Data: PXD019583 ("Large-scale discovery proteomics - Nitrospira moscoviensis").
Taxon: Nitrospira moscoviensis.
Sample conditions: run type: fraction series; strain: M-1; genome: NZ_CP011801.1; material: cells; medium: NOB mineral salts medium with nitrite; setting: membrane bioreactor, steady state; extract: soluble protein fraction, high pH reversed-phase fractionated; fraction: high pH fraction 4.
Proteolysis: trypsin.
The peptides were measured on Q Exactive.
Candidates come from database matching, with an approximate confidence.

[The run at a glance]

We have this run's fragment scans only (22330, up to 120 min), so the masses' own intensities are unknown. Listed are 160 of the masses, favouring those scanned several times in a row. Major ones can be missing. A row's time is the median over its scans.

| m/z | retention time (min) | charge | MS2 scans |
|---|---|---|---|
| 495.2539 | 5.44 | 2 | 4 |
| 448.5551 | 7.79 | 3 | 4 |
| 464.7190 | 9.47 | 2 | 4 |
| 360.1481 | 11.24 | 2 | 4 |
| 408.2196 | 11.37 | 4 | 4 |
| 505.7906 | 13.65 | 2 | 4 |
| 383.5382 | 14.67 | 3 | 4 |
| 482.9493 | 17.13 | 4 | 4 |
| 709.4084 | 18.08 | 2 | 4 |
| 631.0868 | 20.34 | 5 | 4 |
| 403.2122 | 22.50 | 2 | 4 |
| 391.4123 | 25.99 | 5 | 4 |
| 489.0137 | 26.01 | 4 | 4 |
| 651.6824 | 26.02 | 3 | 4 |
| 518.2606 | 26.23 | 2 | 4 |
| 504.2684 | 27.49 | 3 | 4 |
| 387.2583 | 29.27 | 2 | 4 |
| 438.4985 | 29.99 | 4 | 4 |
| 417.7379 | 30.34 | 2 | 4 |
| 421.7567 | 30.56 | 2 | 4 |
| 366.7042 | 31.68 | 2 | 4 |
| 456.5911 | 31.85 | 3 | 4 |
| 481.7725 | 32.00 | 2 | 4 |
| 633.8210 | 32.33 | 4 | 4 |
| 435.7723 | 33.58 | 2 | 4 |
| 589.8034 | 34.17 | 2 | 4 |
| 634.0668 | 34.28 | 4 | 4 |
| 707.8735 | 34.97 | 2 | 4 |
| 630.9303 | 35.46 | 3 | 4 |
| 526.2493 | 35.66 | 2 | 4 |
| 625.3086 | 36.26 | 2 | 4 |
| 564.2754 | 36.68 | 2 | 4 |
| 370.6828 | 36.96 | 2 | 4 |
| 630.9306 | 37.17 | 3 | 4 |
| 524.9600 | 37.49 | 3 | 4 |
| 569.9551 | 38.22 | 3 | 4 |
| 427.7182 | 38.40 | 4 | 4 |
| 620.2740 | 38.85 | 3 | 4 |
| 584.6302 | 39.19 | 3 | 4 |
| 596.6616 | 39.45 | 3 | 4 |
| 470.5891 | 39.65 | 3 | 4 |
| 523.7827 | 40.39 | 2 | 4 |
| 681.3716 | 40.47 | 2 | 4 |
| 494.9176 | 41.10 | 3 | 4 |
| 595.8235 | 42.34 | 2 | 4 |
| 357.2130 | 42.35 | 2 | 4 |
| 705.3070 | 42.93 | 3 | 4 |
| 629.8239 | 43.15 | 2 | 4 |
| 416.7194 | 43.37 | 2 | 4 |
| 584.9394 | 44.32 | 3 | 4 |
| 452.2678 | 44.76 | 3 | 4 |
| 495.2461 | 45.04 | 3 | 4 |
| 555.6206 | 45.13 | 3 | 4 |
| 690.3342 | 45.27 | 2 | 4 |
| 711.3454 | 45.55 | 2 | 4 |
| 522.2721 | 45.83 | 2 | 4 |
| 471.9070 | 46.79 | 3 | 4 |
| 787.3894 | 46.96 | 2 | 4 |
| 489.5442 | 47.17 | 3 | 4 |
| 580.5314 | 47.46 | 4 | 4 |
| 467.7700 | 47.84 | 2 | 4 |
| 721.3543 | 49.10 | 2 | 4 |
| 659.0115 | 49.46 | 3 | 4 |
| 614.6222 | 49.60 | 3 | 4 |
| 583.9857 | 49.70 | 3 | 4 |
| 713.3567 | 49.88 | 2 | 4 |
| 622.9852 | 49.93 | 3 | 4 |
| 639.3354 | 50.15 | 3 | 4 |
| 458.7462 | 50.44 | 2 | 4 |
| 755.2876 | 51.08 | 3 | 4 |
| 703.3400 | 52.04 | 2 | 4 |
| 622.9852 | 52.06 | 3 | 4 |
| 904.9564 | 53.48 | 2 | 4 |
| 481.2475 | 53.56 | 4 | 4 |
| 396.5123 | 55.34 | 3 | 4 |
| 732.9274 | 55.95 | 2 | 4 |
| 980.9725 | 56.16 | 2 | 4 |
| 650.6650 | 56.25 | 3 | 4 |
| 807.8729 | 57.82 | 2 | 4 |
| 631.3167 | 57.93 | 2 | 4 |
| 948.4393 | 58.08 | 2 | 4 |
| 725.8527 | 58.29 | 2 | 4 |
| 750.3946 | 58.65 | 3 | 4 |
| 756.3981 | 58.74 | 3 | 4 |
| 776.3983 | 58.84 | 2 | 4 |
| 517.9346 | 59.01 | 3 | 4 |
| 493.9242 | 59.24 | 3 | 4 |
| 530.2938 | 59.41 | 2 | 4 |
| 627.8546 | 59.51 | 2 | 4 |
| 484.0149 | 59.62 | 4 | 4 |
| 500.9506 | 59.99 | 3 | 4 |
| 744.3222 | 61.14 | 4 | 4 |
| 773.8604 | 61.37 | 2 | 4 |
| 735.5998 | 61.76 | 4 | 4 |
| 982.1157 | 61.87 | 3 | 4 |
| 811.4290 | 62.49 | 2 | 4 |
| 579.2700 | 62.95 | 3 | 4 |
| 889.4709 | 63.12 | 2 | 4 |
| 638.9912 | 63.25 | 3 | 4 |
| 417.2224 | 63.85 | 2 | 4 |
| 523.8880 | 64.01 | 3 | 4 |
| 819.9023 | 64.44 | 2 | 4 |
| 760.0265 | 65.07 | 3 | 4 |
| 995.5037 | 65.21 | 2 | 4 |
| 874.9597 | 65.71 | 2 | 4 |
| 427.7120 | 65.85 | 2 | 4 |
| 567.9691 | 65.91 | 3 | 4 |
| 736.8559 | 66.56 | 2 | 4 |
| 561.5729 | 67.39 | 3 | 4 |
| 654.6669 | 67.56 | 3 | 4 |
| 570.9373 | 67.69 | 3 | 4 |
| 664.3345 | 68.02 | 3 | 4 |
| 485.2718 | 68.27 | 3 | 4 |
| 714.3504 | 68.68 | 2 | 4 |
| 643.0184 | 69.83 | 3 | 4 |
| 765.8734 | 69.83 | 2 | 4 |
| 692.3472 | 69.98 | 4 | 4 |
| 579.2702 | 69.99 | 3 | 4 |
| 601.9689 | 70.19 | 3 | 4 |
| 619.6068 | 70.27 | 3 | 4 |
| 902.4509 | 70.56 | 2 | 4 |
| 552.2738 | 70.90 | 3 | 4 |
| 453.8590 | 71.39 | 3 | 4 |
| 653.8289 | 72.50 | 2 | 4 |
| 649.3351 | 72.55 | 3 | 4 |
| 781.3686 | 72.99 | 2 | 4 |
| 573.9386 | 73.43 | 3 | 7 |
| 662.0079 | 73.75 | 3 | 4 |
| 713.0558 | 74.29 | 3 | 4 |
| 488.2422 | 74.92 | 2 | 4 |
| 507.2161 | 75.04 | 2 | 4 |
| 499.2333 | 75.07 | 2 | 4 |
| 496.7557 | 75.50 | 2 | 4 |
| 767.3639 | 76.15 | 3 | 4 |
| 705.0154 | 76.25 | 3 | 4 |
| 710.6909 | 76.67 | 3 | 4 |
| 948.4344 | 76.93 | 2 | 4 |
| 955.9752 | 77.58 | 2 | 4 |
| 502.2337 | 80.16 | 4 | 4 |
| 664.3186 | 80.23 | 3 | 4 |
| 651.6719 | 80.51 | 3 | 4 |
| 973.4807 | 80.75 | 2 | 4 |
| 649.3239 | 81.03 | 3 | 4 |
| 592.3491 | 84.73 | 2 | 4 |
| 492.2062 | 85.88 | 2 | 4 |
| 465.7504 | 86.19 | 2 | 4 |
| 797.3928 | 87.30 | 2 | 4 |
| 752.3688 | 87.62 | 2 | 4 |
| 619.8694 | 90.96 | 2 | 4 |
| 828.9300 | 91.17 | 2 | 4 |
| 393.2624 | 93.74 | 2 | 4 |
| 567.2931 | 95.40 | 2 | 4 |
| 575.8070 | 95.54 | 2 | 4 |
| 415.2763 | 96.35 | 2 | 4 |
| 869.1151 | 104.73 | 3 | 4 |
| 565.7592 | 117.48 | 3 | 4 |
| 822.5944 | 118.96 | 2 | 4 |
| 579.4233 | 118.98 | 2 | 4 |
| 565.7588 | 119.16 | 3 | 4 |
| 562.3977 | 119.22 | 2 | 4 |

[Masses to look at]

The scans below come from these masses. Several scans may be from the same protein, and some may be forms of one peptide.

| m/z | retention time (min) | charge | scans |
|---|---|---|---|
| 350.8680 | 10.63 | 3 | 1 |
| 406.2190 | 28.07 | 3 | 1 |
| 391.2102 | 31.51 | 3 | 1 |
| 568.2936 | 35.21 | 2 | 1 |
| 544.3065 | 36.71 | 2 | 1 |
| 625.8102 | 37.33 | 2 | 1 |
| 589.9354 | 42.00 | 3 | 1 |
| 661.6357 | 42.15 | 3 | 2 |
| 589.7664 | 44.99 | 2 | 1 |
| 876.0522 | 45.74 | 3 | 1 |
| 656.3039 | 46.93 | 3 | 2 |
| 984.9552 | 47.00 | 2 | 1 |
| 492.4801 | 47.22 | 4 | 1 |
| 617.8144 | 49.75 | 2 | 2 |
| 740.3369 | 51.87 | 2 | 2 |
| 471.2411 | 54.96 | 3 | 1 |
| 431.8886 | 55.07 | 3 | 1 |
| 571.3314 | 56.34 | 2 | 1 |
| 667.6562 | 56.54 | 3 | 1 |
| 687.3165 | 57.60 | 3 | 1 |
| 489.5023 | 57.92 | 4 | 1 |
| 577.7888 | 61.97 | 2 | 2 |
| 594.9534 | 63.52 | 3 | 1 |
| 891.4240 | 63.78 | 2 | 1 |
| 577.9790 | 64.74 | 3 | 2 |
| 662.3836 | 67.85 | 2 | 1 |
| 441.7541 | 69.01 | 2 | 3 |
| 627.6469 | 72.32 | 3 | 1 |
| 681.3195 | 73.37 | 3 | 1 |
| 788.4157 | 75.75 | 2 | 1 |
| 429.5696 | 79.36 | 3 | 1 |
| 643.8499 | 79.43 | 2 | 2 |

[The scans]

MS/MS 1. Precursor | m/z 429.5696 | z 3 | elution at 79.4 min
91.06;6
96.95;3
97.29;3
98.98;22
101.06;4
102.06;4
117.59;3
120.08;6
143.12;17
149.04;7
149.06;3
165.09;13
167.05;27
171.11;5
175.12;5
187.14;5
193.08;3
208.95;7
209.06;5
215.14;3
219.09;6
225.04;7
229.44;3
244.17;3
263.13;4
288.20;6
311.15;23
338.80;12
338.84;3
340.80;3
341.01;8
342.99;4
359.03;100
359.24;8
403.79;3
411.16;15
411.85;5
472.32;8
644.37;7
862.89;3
Possible identities:
1. GIEETLGDLALR | good
From: Serine--tRNA ligase (serS, A0A0K2GAW0)
Assignments:
| m/z | ion |
|---|---|
| 175.12 | y1 |
| 288.20 | y2 |
| 359.24 | y3 |
| 472.32 | y4 |
| 644.37 | y6 |
| 171.11 | b2 |
| 143.12 | a2 |
| 102.06 | Imm-E |

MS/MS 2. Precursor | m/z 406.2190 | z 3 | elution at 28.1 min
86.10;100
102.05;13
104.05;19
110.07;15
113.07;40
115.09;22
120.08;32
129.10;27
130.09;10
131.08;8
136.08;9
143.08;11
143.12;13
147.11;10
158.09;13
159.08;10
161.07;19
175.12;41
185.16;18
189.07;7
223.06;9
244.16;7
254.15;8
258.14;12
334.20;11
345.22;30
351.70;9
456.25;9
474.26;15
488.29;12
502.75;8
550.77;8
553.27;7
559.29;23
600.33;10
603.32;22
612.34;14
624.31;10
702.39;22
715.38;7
Possible identities:
1. VLRENMEGLR | firm
From: Serine--tRNA ligase (serS, A0A0K2GAW0)
Assignments:
| m/z | ion |
|---|---|
| 175.12 | y1 |
| 345.22 | y3 |
| 474.26 | y4 |
| 502.75 | y8++ |
| 559.29 | y9++ |
| 612.34 | b5 |
| 158.09 | y1-NH3 |
| 456.25 | y4-H2O |
| 550.77 | y9-NH3++ |
| 185.16 | a2 |
| 86.10 | Imm-L/I |
| 102.05 | Imm-E |
| 104.05 | Imm-M |

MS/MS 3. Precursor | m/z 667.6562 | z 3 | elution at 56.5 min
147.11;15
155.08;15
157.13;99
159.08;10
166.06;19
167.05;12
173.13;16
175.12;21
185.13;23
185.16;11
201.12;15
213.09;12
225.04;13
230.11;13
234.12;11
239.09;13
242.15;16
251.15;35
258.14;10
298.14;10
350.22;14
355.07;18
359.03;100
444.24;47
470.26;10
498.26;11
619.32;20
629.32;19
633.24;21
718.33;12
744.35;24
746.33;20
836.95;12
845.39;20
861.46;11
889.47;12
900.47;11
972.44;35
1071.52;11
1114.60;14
Possible identities:
1. AIGSMGYHIVPMN(+0.98)GQPAEK | good
From: Uncharacterized protein (NITMOv2_2220, A0A0K2GCF0)
Assignments:
| m/z | ion |
|---|---|
| 147.11 | y1 |
| 444.24 | y4 |
| 629.32 | y6 |
| 744.35 | y7 |
| 972.44 | y9 |
| 1071.52 | y10 |
| 185.13 | b2 |
| 242.15 | b3 |
| 258.14 | y2-H2O |
| 157.13 | a2 |
| 298.14 | int(PAE) |
| 350.22 | int(HIV) |

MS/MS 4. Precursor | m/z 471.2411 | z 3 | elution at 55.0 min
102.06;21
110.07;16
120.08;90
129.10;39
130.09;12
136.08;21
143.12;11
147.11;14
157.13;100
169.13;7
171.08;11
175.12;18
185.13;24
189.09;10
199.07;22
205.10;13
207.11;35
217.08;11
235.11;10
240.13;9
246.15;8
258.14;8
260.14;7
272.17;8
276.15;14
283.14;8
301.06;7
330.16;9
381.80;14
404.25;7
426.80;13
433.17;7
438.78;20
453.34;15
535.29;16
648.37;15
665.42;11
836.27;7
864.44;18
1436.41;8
Possible identities:
1. ALESFSEIMKEK | firm
From: Uncharacterized protein (NITMOv2_2220, A0A0K2GCF0)
Assignments:
| m/z | ion |
|---|---|
| 147.11 | y1 |
| 276.15 | y2 |
| 404.25 | y3 |
| 535.29 | y4 |
| 648.37 | y5 |
| 864.44 | y7 |
| 185.13 | b2 |
| 129.10 | y1-H2O |
| 130.09 | y1-NH3 |
| 258.14 | y2-H2O |
| 157.13 | a2 |
| 189.09 | int(ES-CO) |
| 199.07 | int(ES-H2O) |
| 207.11 | int(SF-CO) |
| 217.08 | int(ES) |
| 235.11 | int(SF) |
| 260.14 | int(MK) |
| 330.16 | int(LES) |
| 102.06 | Imm-E |
| 120.08 | Imm-F |

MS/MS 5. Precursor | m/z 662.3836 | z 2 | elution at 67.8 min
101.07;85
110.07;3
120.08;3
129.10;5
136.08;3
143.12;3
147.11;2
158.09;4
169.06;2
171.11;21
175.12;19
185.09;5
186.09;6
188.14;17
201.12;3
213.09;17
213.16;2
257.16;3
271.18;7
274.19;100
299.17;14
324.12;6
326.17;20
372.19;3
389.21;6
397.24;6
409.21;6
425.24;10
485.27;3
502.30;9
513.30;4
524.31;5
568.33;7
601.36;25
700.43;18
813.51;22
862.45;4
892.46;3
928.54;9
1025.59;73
Possible identities:
1. LGQPDLVVIDVR | firm
From: Sulfurtransferase (NITMOv2_3597, A0A0K2GGM9)
Assignments:
| m/z | ion |
|---|---|
| 175.12 | y1 |
| 274.19 | y2 |
| 389.21 | y3 |
| 502.30 | y4 |
| 601.36 | y5 |
| 700.43 | y6 |
| 813.51 | y7 |
| 928.54 | y8 |
| 1025.59 | y9 |
| 513.30 | y9++ |
| 171.11 | b2 |
| 299.17 | b3 |
| 158.09 | y1-NH3 |
| 257.16 | y2-NH3 |
| 372.19 | y3-NH3 |
| 485.27 | y4-NH3 |
| 568.33 | y10-H2O++ |
| 143.12 | a2 |
| 271.18 | a3 |
| 185.09 | int(PD-CO) |
| 186.09 | int(GQ) |
| 213.09 | int(PD) |
| 213.16 | int(LV) |
| 326.17 | int(PDL) |
| 425.24 | int(PDLV) |
| 524.31 | int(PDLVV) |
| 101.07 | Imm-Q |

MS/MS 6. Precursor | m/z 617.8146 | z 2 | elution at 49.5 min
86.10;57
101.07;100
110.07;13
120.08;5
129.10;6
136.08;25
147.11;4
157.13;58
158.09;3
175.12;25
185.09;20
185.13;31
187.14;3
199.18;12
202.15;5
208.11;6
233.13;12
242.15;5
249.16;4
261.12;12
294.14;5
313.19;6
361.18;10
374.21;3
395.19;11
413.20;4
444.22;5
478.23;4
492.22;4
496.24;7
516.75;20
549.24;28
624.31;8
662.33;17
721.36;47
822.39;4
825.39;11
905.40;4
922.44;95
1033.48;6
Possible identities:
1. ALQPYLGGMER | firm
From: Serine--tRNA ligase (serS, A0A0K2GAW0)
Assignments:
| m/z | ion |
|---|---|
| 175.12 | y1 |
| 492.22 | y4 |
| 549.24 | y5 |
| 662.33 | y6 |
| 825.39 | y7 |
| 413.20 | y7++ |
| 922.44 | y8 |
| 185.13 | b2 |
| 313.19 | b3 |
| 158.09 | y1-NH3 |
| 1033.48 | y9-NH3 |
| 516.75 | y9-H2O++ |
| 157.13 | a2 |
| 233.13 | int(PY-CO) |
| 242.15 | int(LQ) |
| 261.12 | int(PY) |
| 374.21 | int(PYL) |
| 86.10 | Imm-L/I |
| 101.07 | Imm-Q |
| 136.08 | Imm-Y |

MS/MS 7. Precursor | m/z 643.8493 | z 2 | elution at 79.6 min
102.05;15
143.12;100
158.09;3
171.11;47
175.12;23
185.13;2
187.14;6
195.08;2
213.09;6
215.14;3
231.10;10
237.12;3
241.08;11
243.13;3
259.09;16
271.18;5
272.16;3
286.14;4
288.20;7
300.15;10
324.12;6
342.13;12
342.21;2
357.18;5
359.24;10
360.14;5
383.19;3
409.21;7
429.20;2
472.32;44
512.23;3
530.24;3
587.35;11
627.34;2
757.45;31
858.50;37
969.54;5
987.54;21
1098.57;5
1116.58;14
Same neutral mass as scan 1, in a different charge state and at about the same time. Shared peaks include scan 1's b2, y1, y2, y3 and y4.
Possible identities:
1. GIEETLGDLALR | firm
From: Serine--tRNA ligase (serS, A0A0K2GAW0)
Assignments:
| m/z | ion |
|---|---|
| 175.12 | y1 |
| 288.20 | y2 |
| 359.24 | y3 |
| 472.32 | y4 |
| 587.35 | y5 |
| 757.45 | y7 |
| 858.50 | y8 |
| 987.54 | y9 |
| 1116.58 | y10 |
| 171.11 | b2 |
| 300.15 | b3 |
| 429.20 | b4 |
| 530.24 | b5 |
| 158.09 | y1-NH3 |
| 271.18 | y2-NH3 |
| 342.21 | y3-NH3 |
| 627.34 | y6-NH3 |
| 1098.57 | y10-H2O |
| 512.23 | b5-H2O |
| 143.12 | a2 |
| 272.16 | a3 |
| 185.13 | int(LA) |
| 187.14 | int(TL-CO) |
| 213.09 | int(ET-H2O) |
| 215.14 | int(TL) |
| 231.10 | int(ET) |
| 241.08 | int(EE-H2O) |
| 243.13 | int(IE) |
| 259.09 | int(EE) |
| 286.14 | int(LGD) |
| 342.13 | int(EET-H2O) |
| 357.18 | int(GDLA) |
| 360.14 | int(EET) |
| 102.05 | Imm-E |

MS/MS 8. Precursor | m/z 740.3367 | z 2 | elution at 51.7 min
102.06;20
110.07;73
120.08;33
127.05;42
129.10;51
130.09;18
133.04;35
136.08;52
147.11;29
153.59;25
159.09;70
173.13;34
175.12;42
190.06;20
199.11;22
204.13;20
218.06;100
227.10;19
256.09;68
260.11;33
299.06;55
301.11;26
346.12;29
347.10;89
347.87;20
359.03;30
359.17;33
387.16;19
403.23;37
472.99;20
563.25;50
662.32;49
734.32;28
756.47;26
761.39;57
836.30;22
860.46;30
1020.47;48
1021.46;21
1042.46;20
Possible identities:
1. GC(+57.02)ELC(+57.02)VVVC(+57.02)NAAK | firm
From: Pyruvate:ferredoxin oxidoreductase epsilon subunit (porE, A0A0K2G8E5)
Assignments:
| m/z | ion |
|---|---|
| 147.11 | y1 |
| 403.23 | y4 |
| 563.25 | y5 |
| 662.32 | y6 |
| 761.39 | y7 |
| 860.46 | y8 |
| 1020.47 | y9 |
| 218.06 | b2 |
| 347.10 | b3 |
| 129.10 | y1-H2O |
| 130.09 | y1-NH3 |
| 190.06 | a2 |
| 346.12 | int(C(+57.02)NA) |
| 359.17 | int(C(+57.02)VV) |
| 102.06 | Imm-E |
| 133.04 | Imm-C(cam) |

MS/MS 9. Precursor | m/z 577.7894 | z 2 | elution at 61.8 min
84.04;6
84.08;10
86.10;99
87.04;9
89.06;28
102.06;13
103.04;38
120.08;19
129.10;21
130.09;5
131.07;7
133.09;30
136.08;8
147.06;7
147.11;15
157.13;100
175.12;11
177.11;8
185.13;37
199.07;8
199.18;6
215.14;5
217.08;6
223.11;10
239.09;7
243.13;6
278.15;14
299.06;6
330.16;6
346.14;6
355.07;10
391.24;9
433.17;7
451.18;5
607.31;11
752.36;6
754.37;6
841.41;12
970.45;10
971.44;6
Relative to scan 4, this peptide measures about 257.14 Da lighter. Shared peaks include that scan's b2 and y1. Moved by the same mass: scan 4's y4 to 278.15 (y2 here), y5 to 391.24 (y3 here), y7 to 607.31 (y5 here).
Possible identities:
1. ALESFSEIMK | firm
From: Uncharacterized protein (NITMOv2_2220, A0A0K2GCF0)
Assignments:
| m/z | ion |
|---|---|
| 147.11 | y1 |
| 278.15 | y2 |
| 391.24 | y3 |
| 607.31 | y5 |
| 841.41 | y7 |
| 970.45 | y8 |
| 185.13 | b2 |
| 129.10 | y1-H2O |
| 130.09 | y1-NH3 |
| 157.13 | a2 |
| 199.07 | int(ES-H2O) |
| 215.14 | int(LE-CO) |
| 217.08 | int(ES) |
| 243.13 | int(LE) |
| 330.16 | int(LES) |
| 451.18 | int(ESFS) |
| 84.04 | Imm-E-H2O |
| 84.08 | Imm-K-NH3 |
| 86.10 | Imm-L/I |
| 102.06 | Imm-E |
| 120.08 | Imm-F |

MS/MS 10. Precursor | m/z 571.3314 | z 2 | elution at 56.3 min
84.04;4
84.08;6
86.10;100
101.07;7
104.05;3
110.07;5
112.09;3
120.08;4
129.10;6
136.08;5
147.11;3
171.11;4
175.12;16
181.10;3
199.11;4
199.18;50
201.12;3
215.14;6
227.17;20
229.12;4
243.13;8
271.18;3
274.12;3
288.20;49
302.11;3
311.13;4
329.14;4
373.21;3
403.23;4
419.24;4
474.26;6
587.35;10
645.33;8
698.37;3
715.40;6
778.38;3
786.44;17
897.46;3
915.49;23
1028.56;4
Possible identities:
1. ILEAQLADIR | firm
From: 2-amino-3-ketobutyrate coenzyme A ligase (kbl, A0A0K2GJ14)
Assignments:
| m/z | ion |
|---|---|
| 175.12 | y1 |
| 288.20 | y2 |
| 403.23 | y3 |
| 474.26 | y4 |
| 587.35 | y5 |
| 715.40 | y6 |
| 786.44 | y7 |
| 915.49 | y8 |
| 1028.56 | y9 |
| 227.17 | b2 |
| 271.18 | y2-NH3 |
| 698.37 | y6-NH3 |
| 199.18 | a2 |
| 201.12 | int(DI-CO) |
| 215.14 | int(LE-CO) |
| 229.12 | int(DI) |
| 243.13 | int(LE) |
| 311.13 | int(EAQ-H2O) |
| 329.14 | int(EAQ) |
| 84.04 | Imm-E-H2O |
| 86.10 | Imm-L/I |
| 101.07 | Imm-Q |
| 112.09 | Imm-R-NH3 |

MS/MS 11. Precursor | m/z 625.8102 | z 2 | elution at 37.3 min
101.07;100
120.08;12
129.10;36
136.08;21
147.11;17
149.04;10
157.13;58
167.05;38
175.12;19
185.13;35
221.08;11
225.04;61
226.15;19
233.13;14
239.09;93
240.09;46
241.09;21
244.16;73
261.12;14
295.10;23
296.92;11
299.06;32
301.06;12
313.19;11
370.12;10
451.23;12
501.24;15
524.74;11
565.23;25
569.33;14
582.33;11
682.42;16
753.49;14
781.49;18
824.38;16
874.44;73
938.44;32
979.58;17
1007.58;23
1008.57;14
Relative to scan 6, the neutral mass is about 15.99 Da heavier. Shared peaks include scan 6's b2, b3 and y1. Moved by the same mass: scan 6's y5 to 565.23, y8 to 938.44.
Possible identities:
1. ALQPYLGGM(+15.99)ER | good
From: Serine--tRNA ligase (serS, A0A0K2GAW0)
Assignments:
| m/z | ion |
|---|---|
| 175.12 | y1 |
| 565.23 | y5 |
| 938.44 | y8 |
| 185.13 | b2 |
| 313.19 | b3 |
| 501.24 | y5-CH4SO |
| 874.44 | y8-CH4SO |
| 524.74 | y9-H2O++ |
| 157.13 | a2 |
| 101.07 | Imm-Q |
| 136.08 | Imm-Y |

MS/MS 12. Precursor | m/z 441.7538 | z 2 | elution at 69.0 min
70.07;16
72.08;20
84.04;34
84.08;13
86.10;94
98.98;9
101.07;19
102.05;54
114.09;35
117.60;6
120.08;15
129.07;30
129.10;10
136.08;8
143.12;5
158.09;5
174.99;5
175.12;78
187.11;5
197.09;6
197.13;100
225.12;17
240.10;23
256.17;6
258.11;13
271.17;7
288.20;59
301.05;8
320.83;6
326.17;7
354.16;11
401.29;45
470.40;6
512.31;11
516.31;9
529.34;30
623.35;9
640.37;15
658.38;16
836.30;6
Possible identities:
1. (-17.03)-QIEQILR | firm
From: Sulfurtransferase (NITMOv2_3597, A0A0K2GGM9)
Assignments:
| m/z | ion |
|---|---|
| 175.12 | y1 |
| 288.20 | y2 |
| 401.29 | y3 |
| 529.34 | y4 |
| 658.38 | y5 |
| 225.12 | b2 |
| 354.16 | b3 |
| 158.09 | y1-NH3 |
| 271.17 | y2-NH3 |
| 512.31 | y4-NH3 |
| 640.37 | y5-H2O |
| 84.04 | a1 |
| 197.13 | a2 |
| 326.17 | a3 |
| 240.10 | int(EQ-H2O) |
| 258.11 | int(EQ) |
| 86.10 | Imm-L/I |
| 101.07 | Imm-Q |
| 102.05 | Imm-E |

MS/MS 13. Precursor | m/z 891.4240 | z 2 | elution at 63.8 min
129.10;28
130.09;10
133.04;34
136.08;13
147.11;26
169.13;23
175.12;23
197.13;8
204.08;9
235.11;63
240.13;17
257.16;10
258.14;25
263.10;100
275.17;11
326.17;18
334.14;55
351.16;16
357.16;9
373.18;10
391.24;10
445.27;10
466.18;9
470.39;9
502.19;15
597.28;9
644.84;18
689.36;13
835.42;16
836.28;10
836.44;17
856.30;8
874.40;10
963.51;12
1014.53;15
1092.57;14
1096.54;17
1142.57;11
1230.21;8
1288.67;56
Possible identities:
1. DFAC(+57.02)PVEKDFQGLQK | firm
From: Sulfurtransferase (NITMOv2_3597, A0A0K2GGM9)
Assignments:
| m/z | ion |
|---|---|
| 147.11 | y1 |
| 275.17 | y2 |
| 445.27 | y4 |
| 835.42 | y7 |
| 963.51 | y8 |
| 1092.57 | y9 |
| 1288.67 | y11 |
| 644.84 | y11++ |
| 263.10 | b2 |
| 334.14 | b3 |
| 129.10 | y1-H2O |
| 130.09 | y1-NH3 |
| 257.16 | y2-H2O |
| 258.14 | y2-NH3 |
| 235.11 | a2 |
| 169.13 | int(PV-CO) |
| 197.13 | int(PV) |
| 326.17 | int(PVE) |
| 357.16 | int(C(+57.02)PV) |
| 133.04 | Imm-C(cam) |

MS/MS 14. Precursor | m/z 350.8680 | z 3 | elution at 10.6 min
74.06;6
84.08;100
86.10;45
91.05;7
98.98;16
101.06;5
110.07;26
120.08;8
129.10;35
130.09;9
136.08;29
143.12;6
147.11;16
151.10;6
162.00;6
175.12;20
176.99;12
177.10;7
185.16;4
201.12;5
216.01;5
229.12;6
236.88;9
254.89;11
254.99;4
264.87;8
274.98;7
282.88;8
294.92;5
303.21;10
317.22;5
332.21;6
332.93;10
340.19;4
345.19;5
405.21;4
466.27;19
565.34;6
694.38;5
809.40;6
Possible identities:
1. KLDEVYKR | firm
From: Putative restriction endonuclease domain-containing protein (NITMOv2_3269, A0A0K2GFC9)
Assignments:
| m/z | ion |
|---|---|
| 175.12 | y1 |
| 303.21 | y2 |
| 466.27 | y3 |
| 565.34 | y4 |
| 694.38 | y5 |
| 809.40 | y6 |
| 405.21 | y6++ |
| 340.19 | b3-NH3 |
| 345.19 | parent-NH3+++ |
| 84.08 | Imm-K-NH3 |
| 86.10 | Imm-L/I |
| 136.08 | Imm-Y |

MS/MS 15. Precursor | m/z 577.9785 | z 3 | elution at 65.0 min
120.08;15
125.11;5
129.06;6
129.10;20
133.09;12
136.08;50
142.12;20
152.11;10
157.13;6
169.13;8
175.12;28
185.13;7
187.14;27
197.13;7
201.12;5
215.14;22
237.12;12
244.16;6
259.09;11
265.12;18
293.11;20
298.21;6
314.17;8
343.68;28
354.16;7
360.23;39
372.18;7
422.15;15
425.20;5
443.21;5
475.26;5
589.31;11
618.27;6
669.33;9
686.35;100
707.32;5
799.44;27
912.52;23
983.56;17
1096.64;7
Possible identities:
1. LTYEELALLPNDGKR | firm
From: Putative restriction endonuclease domain-containing protein (NITMOv2_3269, A0A0K2GFC9)
Assignments:
| m/z | ion |
|---|---|
| 175.12 | y1 |
| 360.23 | y3 |
| 475.26 | y4 |
| 589.31 | y5 |
| 686.35 | y6 |
| 343.68 | y6++ |
| 799.44 | y7 |
| 912.52 | y8 |
| 983.56 | y9 |
| 1096.64 | y10 |
| 215.14 | b2 |
| 669.33 | y6-NH3 |
| 197.13 | b2-H2O |
| 618.27 | b5-H2O |
| 187.14 | a2 |
| 157.13 | int(LA-CO) |
| 185.13 | int(LA) |
| 237.12 | int(TY-CO) |
| 259.09 | int(EE) |
| 265.12 | int(TY) |
| 293.11 | int(YE) |
| 298.21 | int(LAL) |
| 314.17 | int(ELA) |
| 354.16 | int(EEL-H2O) |
| 372.18 | int(EEL) |
| 422.15 | int(YEE) |
| 443.21 | int(EELA) |
| 136.08 | Imm-Y |

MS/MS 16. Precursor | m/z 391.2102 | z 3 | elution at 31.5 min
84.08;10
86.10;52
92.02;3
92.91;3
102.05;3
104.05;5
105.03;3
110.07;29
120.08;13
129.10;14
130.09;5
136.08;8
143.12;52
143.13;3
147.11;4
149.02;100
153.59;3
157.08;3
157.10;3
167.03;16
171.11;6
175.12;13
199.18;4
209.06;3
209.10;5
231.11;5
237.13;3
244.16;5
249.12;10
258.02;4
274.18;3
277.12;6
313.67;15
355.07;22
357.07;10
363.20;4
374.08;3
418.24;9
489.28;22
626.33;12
Possible identities:
1. GIEFVHAAATR | firm
From: Sulfide-quinone reductase (sqr, A0A0K2GHC5)
Assignments:
| m/z | ion |
|---|---|
| 175.12 | y1 |
| 418.24 | y4 |
| 489.28 | y5 |
| 626.33 | y6 |
| 313.67 | y6++ |
| 363.20 | y7++ |
| 171.11 | b2 |
| 143.12 | a2 |
| 209.10 | int(HA) |
| 237.13 | int(VH) |
| 249.12 | int(EF-CO) |
| 277.12 | int(EF) |
| 86.10 | Imm-L/I |
| 102.05 | Imm-E |
| 110.07 | Imm-H |
| 120.08 | Imm-F |

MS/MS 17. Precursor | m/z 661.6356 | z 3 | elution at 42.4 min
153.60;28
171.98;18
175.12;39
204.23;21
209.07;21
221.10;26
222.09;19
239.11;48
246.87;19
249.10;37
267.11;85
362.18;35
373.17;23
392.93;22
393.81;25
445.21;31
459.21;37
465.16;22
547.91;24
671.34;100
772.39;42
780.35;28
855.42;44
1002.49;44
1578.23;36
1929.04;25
Possible identities:
1. HELIDGDHFM(+15.99)TPSPNTR | good
From: Putative restriction endonuclease domain-containing protein (NITMOv2_3269, A0A0K2GFC9)
Assignments:
| m/z | ion |
|---|---|
| 175.12 | y1 |
| 671.34 | y6 |
| 772.39 | y7 |
| 267.11 | b2 |
| 780.35 | b7 |
| 459.21 | b8++ |
| 249.10 | b2-H2O |
| 362.18 | b3-H2O |
| 239.11 | a2 |

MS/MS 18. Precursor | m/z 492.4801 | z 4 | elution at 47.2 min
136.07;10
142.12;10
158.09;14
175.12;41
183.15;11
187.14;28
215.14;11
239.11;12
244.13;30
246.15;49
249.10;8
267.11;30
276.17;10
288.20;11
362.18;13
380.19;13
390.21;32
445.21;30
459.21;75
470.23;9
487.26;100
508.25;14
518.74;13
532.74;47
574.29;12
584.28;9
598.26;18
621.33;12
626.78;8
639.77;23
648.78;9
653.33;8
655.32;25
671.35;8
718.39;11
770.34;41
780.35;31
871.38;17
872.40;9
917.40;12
Compared with scan 17, the neutral mass is about 15.99 Da lighter. The peaks in common include that scan's b2, b7, b8++, y1 and y6.
Possible identities:
1. HELIDGDHFMTPSPNTR | firm
From: Putative restriction endonuclease domain-containing protein (NITMOv2_3269, A0A0K2GFC9)
Assignments:
| m/z | ion |
|---|---|
| 175.12 | y1 |
| 276.17 | y2 |
| 390.21 | y3 |
| 487.26 | y4 |
| 244.13 | y4++ |
| 574.29 | y5 |
| 671.35 | y6 |
| 267.11 | b2 |
| 380.19 | b3 |
| 780.35 | b7 |
| 917.40 | b8 |
| 459.21 | b8++ |
| 532.74 | b9++ |
| 598.26 | b10++ |
| 648.78 | b11++ |
| 158.09 | y1-NH3 |
| 470.23 | y4-NH3 |
| 653.33 | y6-H2O |
| 249.10 | b2-H2O |
| 362.18 | b3-H2O |
| 639.77 | b11-H2O++ |
| 239.11 | a2 |

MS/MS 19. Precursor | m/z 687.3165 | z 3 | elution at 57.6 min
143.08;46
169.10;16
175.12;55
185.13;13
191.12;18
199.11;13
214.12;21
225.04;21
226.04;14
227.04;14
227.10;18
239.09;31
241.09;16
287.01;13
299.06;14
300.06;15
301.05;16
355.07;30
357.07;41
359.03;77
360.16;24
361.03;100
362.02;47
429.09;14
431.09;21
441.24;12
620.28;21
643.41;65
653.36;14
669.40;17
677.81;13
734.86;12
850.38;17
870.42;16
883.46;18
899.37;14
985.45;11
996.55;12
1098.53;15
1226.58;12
Possible identities:
1. AAAFC(+57.02)ANQQLDHLNEAMR | firm
From: Pyridoxamine 5'-phosphate oxidase N-terminal domain-containing protein (NITMOv2_1496, A0A0K2GBG9)
Assignments:
| m/z | ion |
|---|---|
| 175.12 | y1 |
| 620.28 | y5 |
| 870.42 | y7 |
| 985.45 | y8 |
| 1098.53 | y9 |
| 1226.58 | y10 |
| 734.86 | y12++ |
| 850.38 | y14++ |
| 143.08 | b2 |
| 214.12 | b3 |
| 360.16 | y3-NH3 |

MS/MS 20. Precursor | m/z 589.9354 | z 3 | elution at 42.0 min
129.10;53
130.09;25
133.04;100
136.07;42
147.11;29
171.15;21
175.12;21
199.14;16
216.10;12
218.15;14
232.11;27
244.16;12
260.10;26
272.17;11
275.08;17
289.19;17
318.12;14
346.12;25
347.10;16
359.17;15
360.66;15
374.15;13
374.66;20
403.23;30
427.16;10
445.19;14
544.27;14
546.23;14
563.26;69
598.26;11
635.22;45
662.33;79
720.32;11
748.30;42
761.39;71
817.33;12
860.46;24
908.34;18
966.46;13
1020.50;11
Compared with scan 8, the neutral mass is about 288.13 Da heavier. The peaks in common include that scan's y1, y4, y5, y6, y7 and y8. Moved by the same mass: scan 8's b3 to 635.22 (b5 here).
Possible identities:
1. C(+57.02)KGC(+57.02)ELC(+57.02)VVVC(+57.02)NAAK | firm
From: Pyruvate:ferredoxin oxidoreductase epsilon subunit (porE, A0A0K2G8E5)
Assignments:
| m/z | ion |
|---|---|
| 147.11 | y1 |
| 218.15 | y2 |
| 289.19 | y3 |
| 403.23 | y4 |
| 563.26 | y5 |
| 662.33 | y6 |
| 761.39 | y7 |
| 860.46 | y8 |
| 1020.50 | y9 |
| 635.22 | b5 |
| 318.12 | b5++ |
| 748.30 | b6 |
| 374.66 | b6++ |
| 908.34 | b7 |
| 129.10 | y1-H2O |
| 130.09 | y1-NH3 |
| 546.23 | y5-NH3 |
| 133.04 | a1 |
| 171.15 | int(VV-CO) |
| 199.14 | int(VV) |
| 232.11 | int(C(+57.02)V-CO) |
| 260.10 | int(C(+57.02)V) |
| 275.08 | int(C(+57.02)N) |
| 346.12 | int(C(+57.02)NA) |
| 347.10 | int(GC(+57.02)E) |
| 359.17 | int(C(+57.02)VV) |
| 374.15 | int(VC(+57.02)N) |
| 445.19 | int(VC(+57.02)NA) |

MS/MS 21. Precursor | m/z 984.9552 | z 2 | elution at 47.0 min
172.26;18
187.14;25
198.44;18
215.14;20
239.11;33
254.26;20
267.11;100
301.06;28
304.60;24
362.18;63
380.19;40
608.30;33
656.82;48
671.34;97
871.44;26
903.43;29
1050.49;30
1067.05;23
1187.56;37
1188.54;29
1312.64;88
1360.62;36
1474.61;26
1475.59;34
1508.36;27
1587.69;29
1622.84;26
Possible identities:
1. HELIDGDHFMTPSPNTR at M+2 | firm
From: Putative restriction endonuclease domain-containing protein (NITMOv2_3269, A0A0K2GFC9)
Assignments:
| m/z | ion |
|---|---|
| 671.34 | y6 |
| 903.43 | y8 |
| 1050.49 | y9 |
| 1187.56 | y10 |
| 267.11 | b2 |
| 380.19 | b3 |
| 608.30 | b5 |
| 362.18 | b3-H2O |
| 239.11 | a2 |

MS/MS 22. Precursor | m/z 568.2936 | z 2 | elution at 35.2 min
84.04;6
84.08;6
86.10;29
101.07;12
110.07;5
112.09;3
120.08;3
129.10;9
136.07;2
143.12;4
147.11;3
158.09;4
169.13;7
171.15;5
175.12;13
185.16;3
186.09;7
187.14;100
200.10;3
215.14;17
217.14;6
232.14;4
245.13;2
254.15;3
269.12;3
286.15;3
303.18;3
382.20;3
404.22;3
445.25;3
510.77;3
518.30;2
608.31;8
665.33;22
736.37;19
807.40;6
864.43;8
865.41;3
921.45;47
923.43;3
Possible identities:
1. TLGGAAGGFTAGR | firm
From: 2-amino-3-ketobutyrate coenzyme A ligase (kbl, A0A0K2GJ14)
Assignments:
| m/z | ion |
|---|---|
| 175.12 | y1 |
| 232.14 | y2 |
| 303.18 | y3 |
| 404.22 | y4 |
| 608.31 | y6 |
| 665.33 | y7 |
| 736.37 | y8 |
| 807.40 | y9 |
| 864.43 | y10 |
| 921.45 | y11 |
| 215.14 | b2 |
| 158.09 | y1-NH3 |
| 286.15 | y3-NH3 |
| 254.15 | b3-H2O |
| 382.20 | b5-H2O |
| 187.14 | a2 |
| 186.09 | int(GGA) |
| 200.10 | int(GAA) |
| 86.10 | Imm-L/I |
| 112.09 | Imm-R-NH3 |
| 120.08 | Imm-F |

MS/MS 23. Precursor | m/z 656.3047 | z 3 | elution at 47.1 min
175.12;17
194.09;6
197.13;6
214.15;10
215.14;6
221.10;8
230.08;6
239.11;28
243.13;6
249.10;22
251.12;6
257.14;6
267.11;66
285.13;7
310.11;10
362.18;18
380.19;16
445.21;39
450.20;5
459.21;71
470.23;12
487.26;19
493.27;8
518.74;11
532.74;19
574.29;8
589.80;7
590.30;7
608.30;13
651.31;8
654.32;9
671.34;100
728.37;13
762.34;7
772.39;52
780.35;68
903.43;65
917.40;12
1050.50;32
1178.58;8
Same neutral mass as scan 18, at another charge and at about the same time. Recurring here: that scan's b7, b8, b8++, b9++, y1, y4, y5 and y6.
Possible identities:
1. HELIDGDHFMTPSPNTR | firm
From: Putative restriction endonuclease domain-containing protein (NITMOv2_3269, A0A0K2GFC9)
Assignments:
| m/z | ion |
|---|---|
| 175.12 | y1 |
| 487.26 | y4 |
| 574.29 | y5 |
| 671.34 | y6 |
| 772.39 | y7 |
| 903.43 | y8 |
| 1050.50 | y9 |
| 267.11 | b2 |
| 380.19 | b3 |
| 493.27 | b4 |
| 608.30 | b5 |
| 780.35 | b7 |
| 917.40 | b8 |
| 459.21 | b8++ |
| 532.74 | b9++ |
| 470.23 | y4-NH3 |
| 654.32 | y6-NH3 |
| 249.10 | b2-H2O |
| 362.18 | b3-H2O |
| 762.34 | b7-H2O |
| 450.20 | b8-H2O++ |
| 239.11 | a2 |
| 215.14 | int(EL-CO) |
| 243.13 | int(EL) |
| 257.14 | int(HF-CO) |
| 285.13 | int(HF) |
| 310.11 | int(GDH) |

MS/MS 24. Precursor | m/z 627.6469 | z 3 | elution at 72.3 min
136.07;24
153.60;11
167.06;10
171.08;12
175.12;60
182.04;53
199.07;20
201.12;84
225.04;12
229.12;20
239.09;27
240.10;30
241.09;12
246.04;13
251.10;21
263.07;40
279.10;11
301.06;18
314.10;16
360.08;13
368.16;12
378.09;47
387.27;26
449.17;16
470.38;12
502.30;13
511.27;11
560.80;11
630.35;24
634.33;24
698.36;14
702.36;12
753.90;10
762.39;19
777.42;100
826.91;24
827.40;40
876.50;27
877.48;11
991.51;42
Possible identities:
1. DIEQQFVYRPLMGER | firm
From: DNA polymerase III subunit delta' (holB, A0A0K2GFV6)
Assignments:
| m/z | ion |
|---|---|
| 175.12 | y1 |
| 702.36 | y6 |
| 511.27 | y8++ |
| 560.80 | y9++ |
| 634.33 | y10++ |
| 698.36 | y11++ |
| 762.39 | y12++ |
| 826.91 | y13++ |
| 229.12 | b2 |
| 201.12 | a2 |
| 136.07 | Imm-Y |
| 827.40 | y13++ M+1 |
Apparently also in the isolation window: DM(+15.99)DVFQDLVR, charge 2, m/z 627.29; its peaks: b2 263.07, b3 378.09, y3 387.27, y4 502.30, y5 630.35, y6 777.42, y8 991.51

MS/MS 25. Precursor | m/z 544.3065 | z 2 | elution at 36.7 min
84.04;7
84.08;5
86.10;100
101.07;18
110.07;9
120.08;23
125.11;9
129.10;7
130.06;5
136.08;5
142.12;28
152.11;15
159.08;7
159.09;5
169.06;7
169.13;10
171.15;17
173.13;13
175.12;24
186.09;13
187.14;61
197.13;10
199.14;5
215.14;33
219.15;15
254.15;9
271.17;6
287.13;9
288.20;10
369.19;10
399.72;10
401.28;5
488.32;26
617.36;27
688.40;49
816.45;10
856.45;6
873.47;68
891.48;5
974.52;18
Possible identities:
1. LTGQAESILR | firm
From: Serine--tRNA ligase (serS, A0A0K2GAW0)
Assignments:
| m/z | ion |
|---|---|
| 175.12 | y1 |
| 288.20 | y2 |
| 401.28 | y3 |
| 488.32 | y4 |
| 617.36 | y5 |
| 688.40 | y6 |
| 816.45 | y7 |
| 873.47 | y8 |
| 974.52 | y9 |
| 215.14 | b2 |
| 271.17 | y2-NH3 |
| 399.72 | y7-H2O++ |
| 856.45 | y8-NH3 |
| 197.13 | b2-H2O |
| 254.15 | b3-H2O |
| 187.14 | a2 |
| 159.08 | int(TG) |
| 186.09 | int(GQ) |
| 287.13 | int(TGQ) |
| 84.04 | Imm-E-H2O |
| 86.10 | Imm-L/I |
| 101.07 | Imm-Q |

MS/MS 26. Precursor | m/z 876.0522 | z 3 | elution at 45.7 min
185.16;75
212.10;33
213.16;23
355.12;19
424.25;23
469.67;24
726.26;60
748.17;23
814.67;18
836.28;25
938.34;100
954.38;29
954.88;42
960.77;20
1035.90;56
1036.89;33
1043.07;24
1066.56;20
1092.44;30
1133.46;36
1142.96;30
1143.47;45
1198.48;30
Possible identities:
1. LVQTLYC(+57.02)ERPPASGDPDSC(+57.02)GSC(+57.02)R at M+1 | good
From: DNA polymerase III subunit delta' (holB, A0A0K2GFV6)
Assignments:
| m/z | ion |
|---|---|
| 726.26 | y6 |
| 938.34 | y8 |
| 469.67 | y8++ |
| 954.38 | y17++ |
| 1035.90 | y18++ |
| 1092.44 | y19++ |
| 1142.96 | y20++ |
| 213.16 | b2 |
| 355.12 | y6-NH3++ |
| 1198.48 | y21-NH3++ |
| 424.25 | b4-H2O |
| 185.16 | a2 |
| 954.88 | y17++ M+1 |

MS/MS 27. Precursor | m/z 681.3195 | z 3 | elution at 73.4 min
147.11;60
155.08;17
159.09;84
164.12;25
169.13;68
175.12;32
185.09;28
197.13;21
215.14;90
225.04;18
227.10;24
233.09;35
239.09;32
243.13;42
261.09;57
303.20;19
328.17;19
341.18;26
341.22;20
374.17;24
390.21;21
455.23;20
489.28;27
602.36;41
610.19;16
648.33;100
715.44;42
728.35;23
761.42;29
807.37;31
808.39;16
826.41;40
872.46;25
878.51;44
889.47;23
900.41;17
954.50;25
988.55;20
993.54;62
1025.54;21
Possible identities:
1. IEWGTDDEAAKGGDFFGVK | good
From: Pyridoxamine 5'-phosphate oxidase N-terminal domain-containing protein (NITMOv2_1496, A0A0K2GBG9)
Assignments:
| m/z | ion |
|---|---|
| 147.11 | y1 |
| 303.20 | y3 |
| 826.41 | y8 |
| 954.50 | y9 |
| 1025.54 | y10 |
| 728.35 | y14++ |
| 807.37 | y16++ |
| 900.41 | y17++ |
| 243.13 | b2 |
| 808.39 | y8-H2O |
| 215.14 | a2 |
| 159.09 | Imm-W |

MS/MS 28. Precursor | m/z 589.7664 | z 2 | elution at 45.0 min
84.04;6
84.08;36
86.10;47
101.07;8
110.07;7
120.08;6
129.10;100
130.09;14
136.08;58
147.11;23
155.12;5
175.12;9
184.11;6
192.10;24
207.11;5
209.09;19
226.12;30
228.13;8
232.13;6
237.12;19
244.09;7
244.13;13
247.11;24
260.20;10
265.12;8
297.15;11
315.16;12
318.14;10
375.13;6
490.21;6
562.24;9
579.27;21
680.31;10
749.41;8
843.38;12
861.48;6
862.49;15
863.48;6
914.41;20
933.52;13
Possible identities:
1. YTAYTPC(+57.02)FR | firm
From: Serine--tRNA ligase (serS, A0A0K2GAW0)
Assignments:
| m/z | ion |
|---|---|
| 175.12 | y1 |
| 579.27 | y4 |
| 680.31 | y5 |
| 843.38 | y6 |
| 914.41 | y7 |
| 265.12 | b2 |
| 562.24 | y4-NH3 |
| 247.11 | b2-H2O |
| 318.14 | b3-H2O |
| 237.12 | a2 |
| 120.08 | Imm-F |
| 136.08 | Imm-Y |

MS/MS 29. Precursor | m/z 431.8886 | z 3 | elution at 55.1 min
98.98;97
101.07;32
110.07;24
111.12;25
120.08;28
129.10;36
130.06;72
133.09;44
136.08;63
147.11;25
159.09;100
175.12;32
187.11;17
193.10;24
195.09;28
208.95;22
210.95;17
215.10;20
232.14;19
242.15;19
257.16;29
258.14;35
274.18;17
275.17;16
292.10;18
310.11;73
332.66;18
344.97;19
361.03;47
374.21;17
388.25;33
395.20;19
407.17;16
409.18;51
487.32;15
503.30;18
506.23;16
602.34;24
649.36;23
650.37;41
Possible identities:
1. GHDVPWDVLQK | firm
From: Serine--tRNA ligase (serS, A0A0K2GAW0)
Assignments:
| m/z | ion |
|---|---|
| 147.11 | y1 |
| 275.17 | y2 |
| 388.25 | y3 |
| 487.32 | y4 |
| 602.34 | y5 |
| 195.09 | b2 |
| 310.11 | b3 |
| 409.18 | b4 |
| 506.23 | b5 |
| 129.10 | y1-H2O |
| 257.16 | y2-H2O |
| 258.14 | y2-NH3 |
| 292.10 | b3-H2O |
| 101.07 | Imm-Q |
| 110.07 | Imm-H |
| 159.09 | Imm-W |

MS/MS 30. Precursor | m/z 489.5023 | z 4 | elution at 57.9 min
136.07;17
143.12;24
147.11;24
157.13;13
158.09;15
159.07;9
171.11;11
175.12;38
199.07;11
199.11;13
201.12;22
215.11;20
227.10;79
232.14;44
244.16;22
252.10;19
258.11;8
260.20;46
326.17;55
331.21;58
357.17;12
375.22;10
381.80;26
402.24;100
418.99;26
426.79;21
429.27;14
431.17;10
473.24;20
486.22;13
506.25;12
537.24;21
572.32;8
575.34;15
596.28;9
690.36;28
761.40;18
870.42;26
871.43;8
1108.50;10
Possible identities:
1. DAKPDFVHTLN(+0.98)GSGLAVGR | good
From: Serine--tRNA ligase (serS, A0A0K2GAW0)
Assignments:
| m/z | ion |
|---|---|
| 175.12 | y1 |
| 232.14 | y2 |
| 331.21 | y3 |
| 402.24 | y4 |
| 506.25 | b9++ |
| 158.09 | y1-NH3 |
| 215.11 | y2-NH3 |
| 159.07 | a2 |
| 596.28 | int(PDFVH) |

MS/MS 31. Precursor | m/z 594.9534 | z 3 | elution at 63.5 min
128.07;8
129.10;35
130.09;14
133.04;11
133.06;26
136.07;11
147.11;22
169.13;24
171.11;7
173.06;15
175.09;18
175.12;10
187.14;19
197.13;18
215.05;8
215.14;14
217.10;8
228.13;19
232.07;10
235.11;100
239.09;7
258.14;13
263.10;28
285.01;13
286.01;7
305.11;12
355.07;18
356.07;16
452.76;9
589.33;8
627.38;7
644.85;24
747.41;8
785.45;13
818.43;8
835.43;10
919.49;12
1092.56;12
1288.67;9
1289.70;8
Possible identities:
1. DFAC(+57.02)PVEKDFQGLQK at M+1 | good
From: Sulfurtransferase (NITMOv2_3597, A0A0K2GGM9)
Assignments:
| m/z | ion |
|---|---|
| 147.11 | y1 |
| 835.43 | y7 |
| 1092.56 | y9 |
| 644.85 | y11++ |
| 263.10 | b2 |
| 129.10 | y1-H2O |
| 130.09 | y1-NH3 |
| 258.14 | y2-NH3 |
| 235.11 | a2 |
| 133.04 | Imm-C(cam) |

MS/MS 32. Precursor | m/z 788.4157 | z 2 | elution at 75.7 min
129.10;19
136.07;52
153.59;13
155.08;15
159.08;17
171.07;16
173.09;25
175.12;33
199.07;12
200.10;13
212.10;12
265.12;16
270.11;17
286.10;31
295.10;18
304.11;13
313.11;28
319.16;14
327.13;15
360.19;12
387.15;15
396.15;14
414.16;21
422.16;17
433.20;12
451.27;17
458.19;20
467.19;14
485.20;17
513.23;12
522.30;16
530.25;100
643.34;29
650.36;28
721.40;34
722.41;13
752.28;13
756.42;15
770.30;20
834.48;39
Compared with scan 15, this peptide measures about 156.10 Da lighter. Moved by the same mass: that scan's y4 to 319.16 (y3 here), y5 to 433.20 (y4 here), y6 to 530.25 (y5 here), y7 to 643.34 (y6 here), y8 to 756.42 (y7 here).
Possible identities:
1. LTYEELALLPNDGK | good
From: Putative restriction endonuclease domain-containing protein (NITMOv2_3269, A0A0K2GFC9)
Assignments:
| m/z | ion |
|---|---|
| 319.16 | y3 |
| 433.20 | y4 |
| 530.25 | y5 |
| 643.34 | y6 |
| 756.42 | y7 |
| 129.10 | y1-H2O |
| 360.19 | b3-H2O |
| 327.13 | int(PND) |
| 422.16 | int(YEE) |
| 136.07 | Imm-Y |

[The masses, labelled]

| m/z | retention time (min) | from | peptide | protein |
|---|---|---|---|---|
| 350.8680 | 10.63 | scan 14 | KLDEVYKR | Putative restriction endonuclease domain-containing protein (A0A0K2GFC9) |
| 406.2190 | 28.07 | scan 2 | VLRENMEGLR | serS |
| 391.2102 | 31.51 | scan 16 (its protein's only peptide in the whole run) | GIEFVHAAATR | sqr (rests on one peptide) |
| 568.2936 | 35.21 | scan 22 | TLGGAAGGFTAGR | kbl |
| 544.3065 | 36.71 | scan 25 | LTGQAESILR | serS |
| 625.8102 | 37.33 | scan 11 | ALQPYLGGM(+15.99)ER | serS |
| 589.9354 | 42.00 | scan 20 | C(+57.02)KGC(+57.02)ELC(+57.02)VVVC(+57.02)NAAK | porE |
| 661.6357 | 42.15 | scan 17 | HELIDGDHFM(+15.99)TPSPNTR | Putative restriction endonuclease domain-containing protein (A0A0K2GFC9) |
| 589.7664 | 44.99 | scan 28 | YTAYTPC(+57.02)FR | serS |
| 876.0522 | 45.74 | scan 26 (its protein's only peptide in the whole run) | LVQTLYC(+57.02)ERPPASGDPDSC(+57.02)GSC(+57.02)R at M+1 | holB (rests on one peptide) |
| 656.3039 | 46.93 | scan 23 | HELIDGDHFMTPSPNTR | Putative restriction endonuclease domain-containing protein (A0A0K2GFC9) |
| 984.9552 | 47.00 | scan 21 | HELIDGDHFMTPSPNTR at M+2 | Putative restriction endonuclease domain-containing protein (A0A0K2GFC9) |
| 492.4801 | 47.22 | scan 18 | HELIDGDHFMTPSPNTR | Putative restriction endonuclease domain-containing protein (A0A0K2GFC9) |
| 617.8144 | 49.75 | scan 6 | ALQPYLGGMER | serS |
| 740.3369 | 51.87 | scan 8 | GC(+57.02)ELC(+57.02)VVVC(+57.02)NAAK | porE |
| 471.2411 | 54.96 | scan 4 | ALESFSEIMKEK | Uncharacterized protein (A0A0K2GCF0) |
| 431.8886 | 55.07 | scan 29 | GHDVPWDVLQK | serS |
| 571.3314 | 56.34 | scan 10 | ILEAQLADIR | kbl |
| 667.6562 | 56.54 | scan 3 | AIGSMGYHIVPMN(+0.98)GQPAEK | Uncharacterized protein (A0A0K2GCF0) |
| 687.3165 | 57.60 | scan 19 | AAAFC(+57.02)ANQQLDHLNEAMR | Pyridoxamine 5'-phosphate oxidase N-terminal domain-containing protein (A0A0K2GBG9) |
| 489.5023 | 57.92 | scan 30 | DAKPDFVHTLN(+0.98)GSGLAVGR | serS |
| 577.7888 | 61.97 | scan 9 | ALESFSEIMK | Uncharacterized protein (A0A0K2GCF0) |
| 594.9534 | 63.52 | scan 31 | DFAC(+57.02)PVEKDFQGLQK at M+1 | Sulfurtransferase (A0A0K2GGM9) |
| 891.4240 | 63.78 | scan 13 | DFAC(+57.02)PVEKDFQGLQK | Sulfurtransferase (A0A0K2GGM9) |
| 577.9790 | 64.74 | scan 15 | LTYEELALLPNDGKR | Putative restriction endonuclease domain-containing protein (A0A0K2GFC9) |
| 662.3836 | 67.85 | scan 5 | LGQPDLVVIDVR | Sulfurtransferase (A0A0K2GGM9) |
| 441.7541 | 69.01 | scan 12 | (-17.03)-QIEQILR | Sulfurtransferase (A0A0K2GGM9) |
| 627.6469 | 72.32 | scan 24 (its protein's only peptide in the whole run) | DIEQQFVYRPLMGER | holB (rests on one peptide) |
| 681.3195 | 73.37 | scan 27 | IEWGTDDEAAKGGDFFGVK | Pyridoxamine 5'-phosphate oxidase N-terminal domain-containing protein (A0A0K2GBG9) |
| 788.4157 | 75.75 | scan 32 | LTYEELALLPNDGK | Putative restriction endonuclease domain-containing protein (A0A0K2GFC9) |
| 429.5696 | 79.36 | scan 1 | GIEETLGDLALR | serS |
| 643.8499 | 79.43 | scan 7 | GIEETLGDLALR | serS |

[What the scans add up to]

- Scans 1, 2, 6, 7, 11, 25, 28, 29 and 30: 7 peptides of Serine--tRNA ligase (serS, A0A0K2GAW0). These scans cover residues 6-15, 22-32, 91-102, 253-261, 301-310, 375-393 and 414-424 of its 428 residues.
- Scans 3, 4 and 9: 3 peptides of Uncharacterized protein (NITMOv2_2220, A0A0K2GCF0). These scans cover residues 9-20 and 37-55 of its 92 residues.
- Scans 5, 12, 13 and 31: 3 peptides of Sulfurtransferase (NITMOv2_3597, A0A0K2GGM9). These scans cover residues 16-27, 66-72 and 267-281 of its 292 residues.
- Scans 8 and 20: 2 peptides of Pyruvate:ferredoxin oxidoreductase epsilon subunit (porE, A0A0K2G8E5). These scans cover residues 47-61 of its 92 residues.
- Scans 10 and 22: 2 peptides of 2-amino-3-ketobutyrate coenzyme A ligase (kbl, A0A0K2GJ14). These scans cover residues 9-18 and 243-255 of its 396 residues.
- Scans 14, 15, 17, 18, 21, 23 and 32: 4 peptides of Putative restriction endonuclease domain-containing protein (NITMOv2_3269, A0A0K2GFC9). These scans cover residues 8-39 and 115-122 of its 184 residues.
- Scans 19 and 27: 2 peptides of Pyridoxamine 5'-phosphate oxidase N-terminal domain-containing protein (NITMOv2_1496, A0A0K2GBG9). These scans cover residues 26-43 and 185-203 of its 209 residues.
- Scans 24 and 26: 2 peptides of DNA polymerase III subunit delta' (holB, A0A0K2GFV6). These scans cover residues 68-90 and 124-138 of its 364 residues.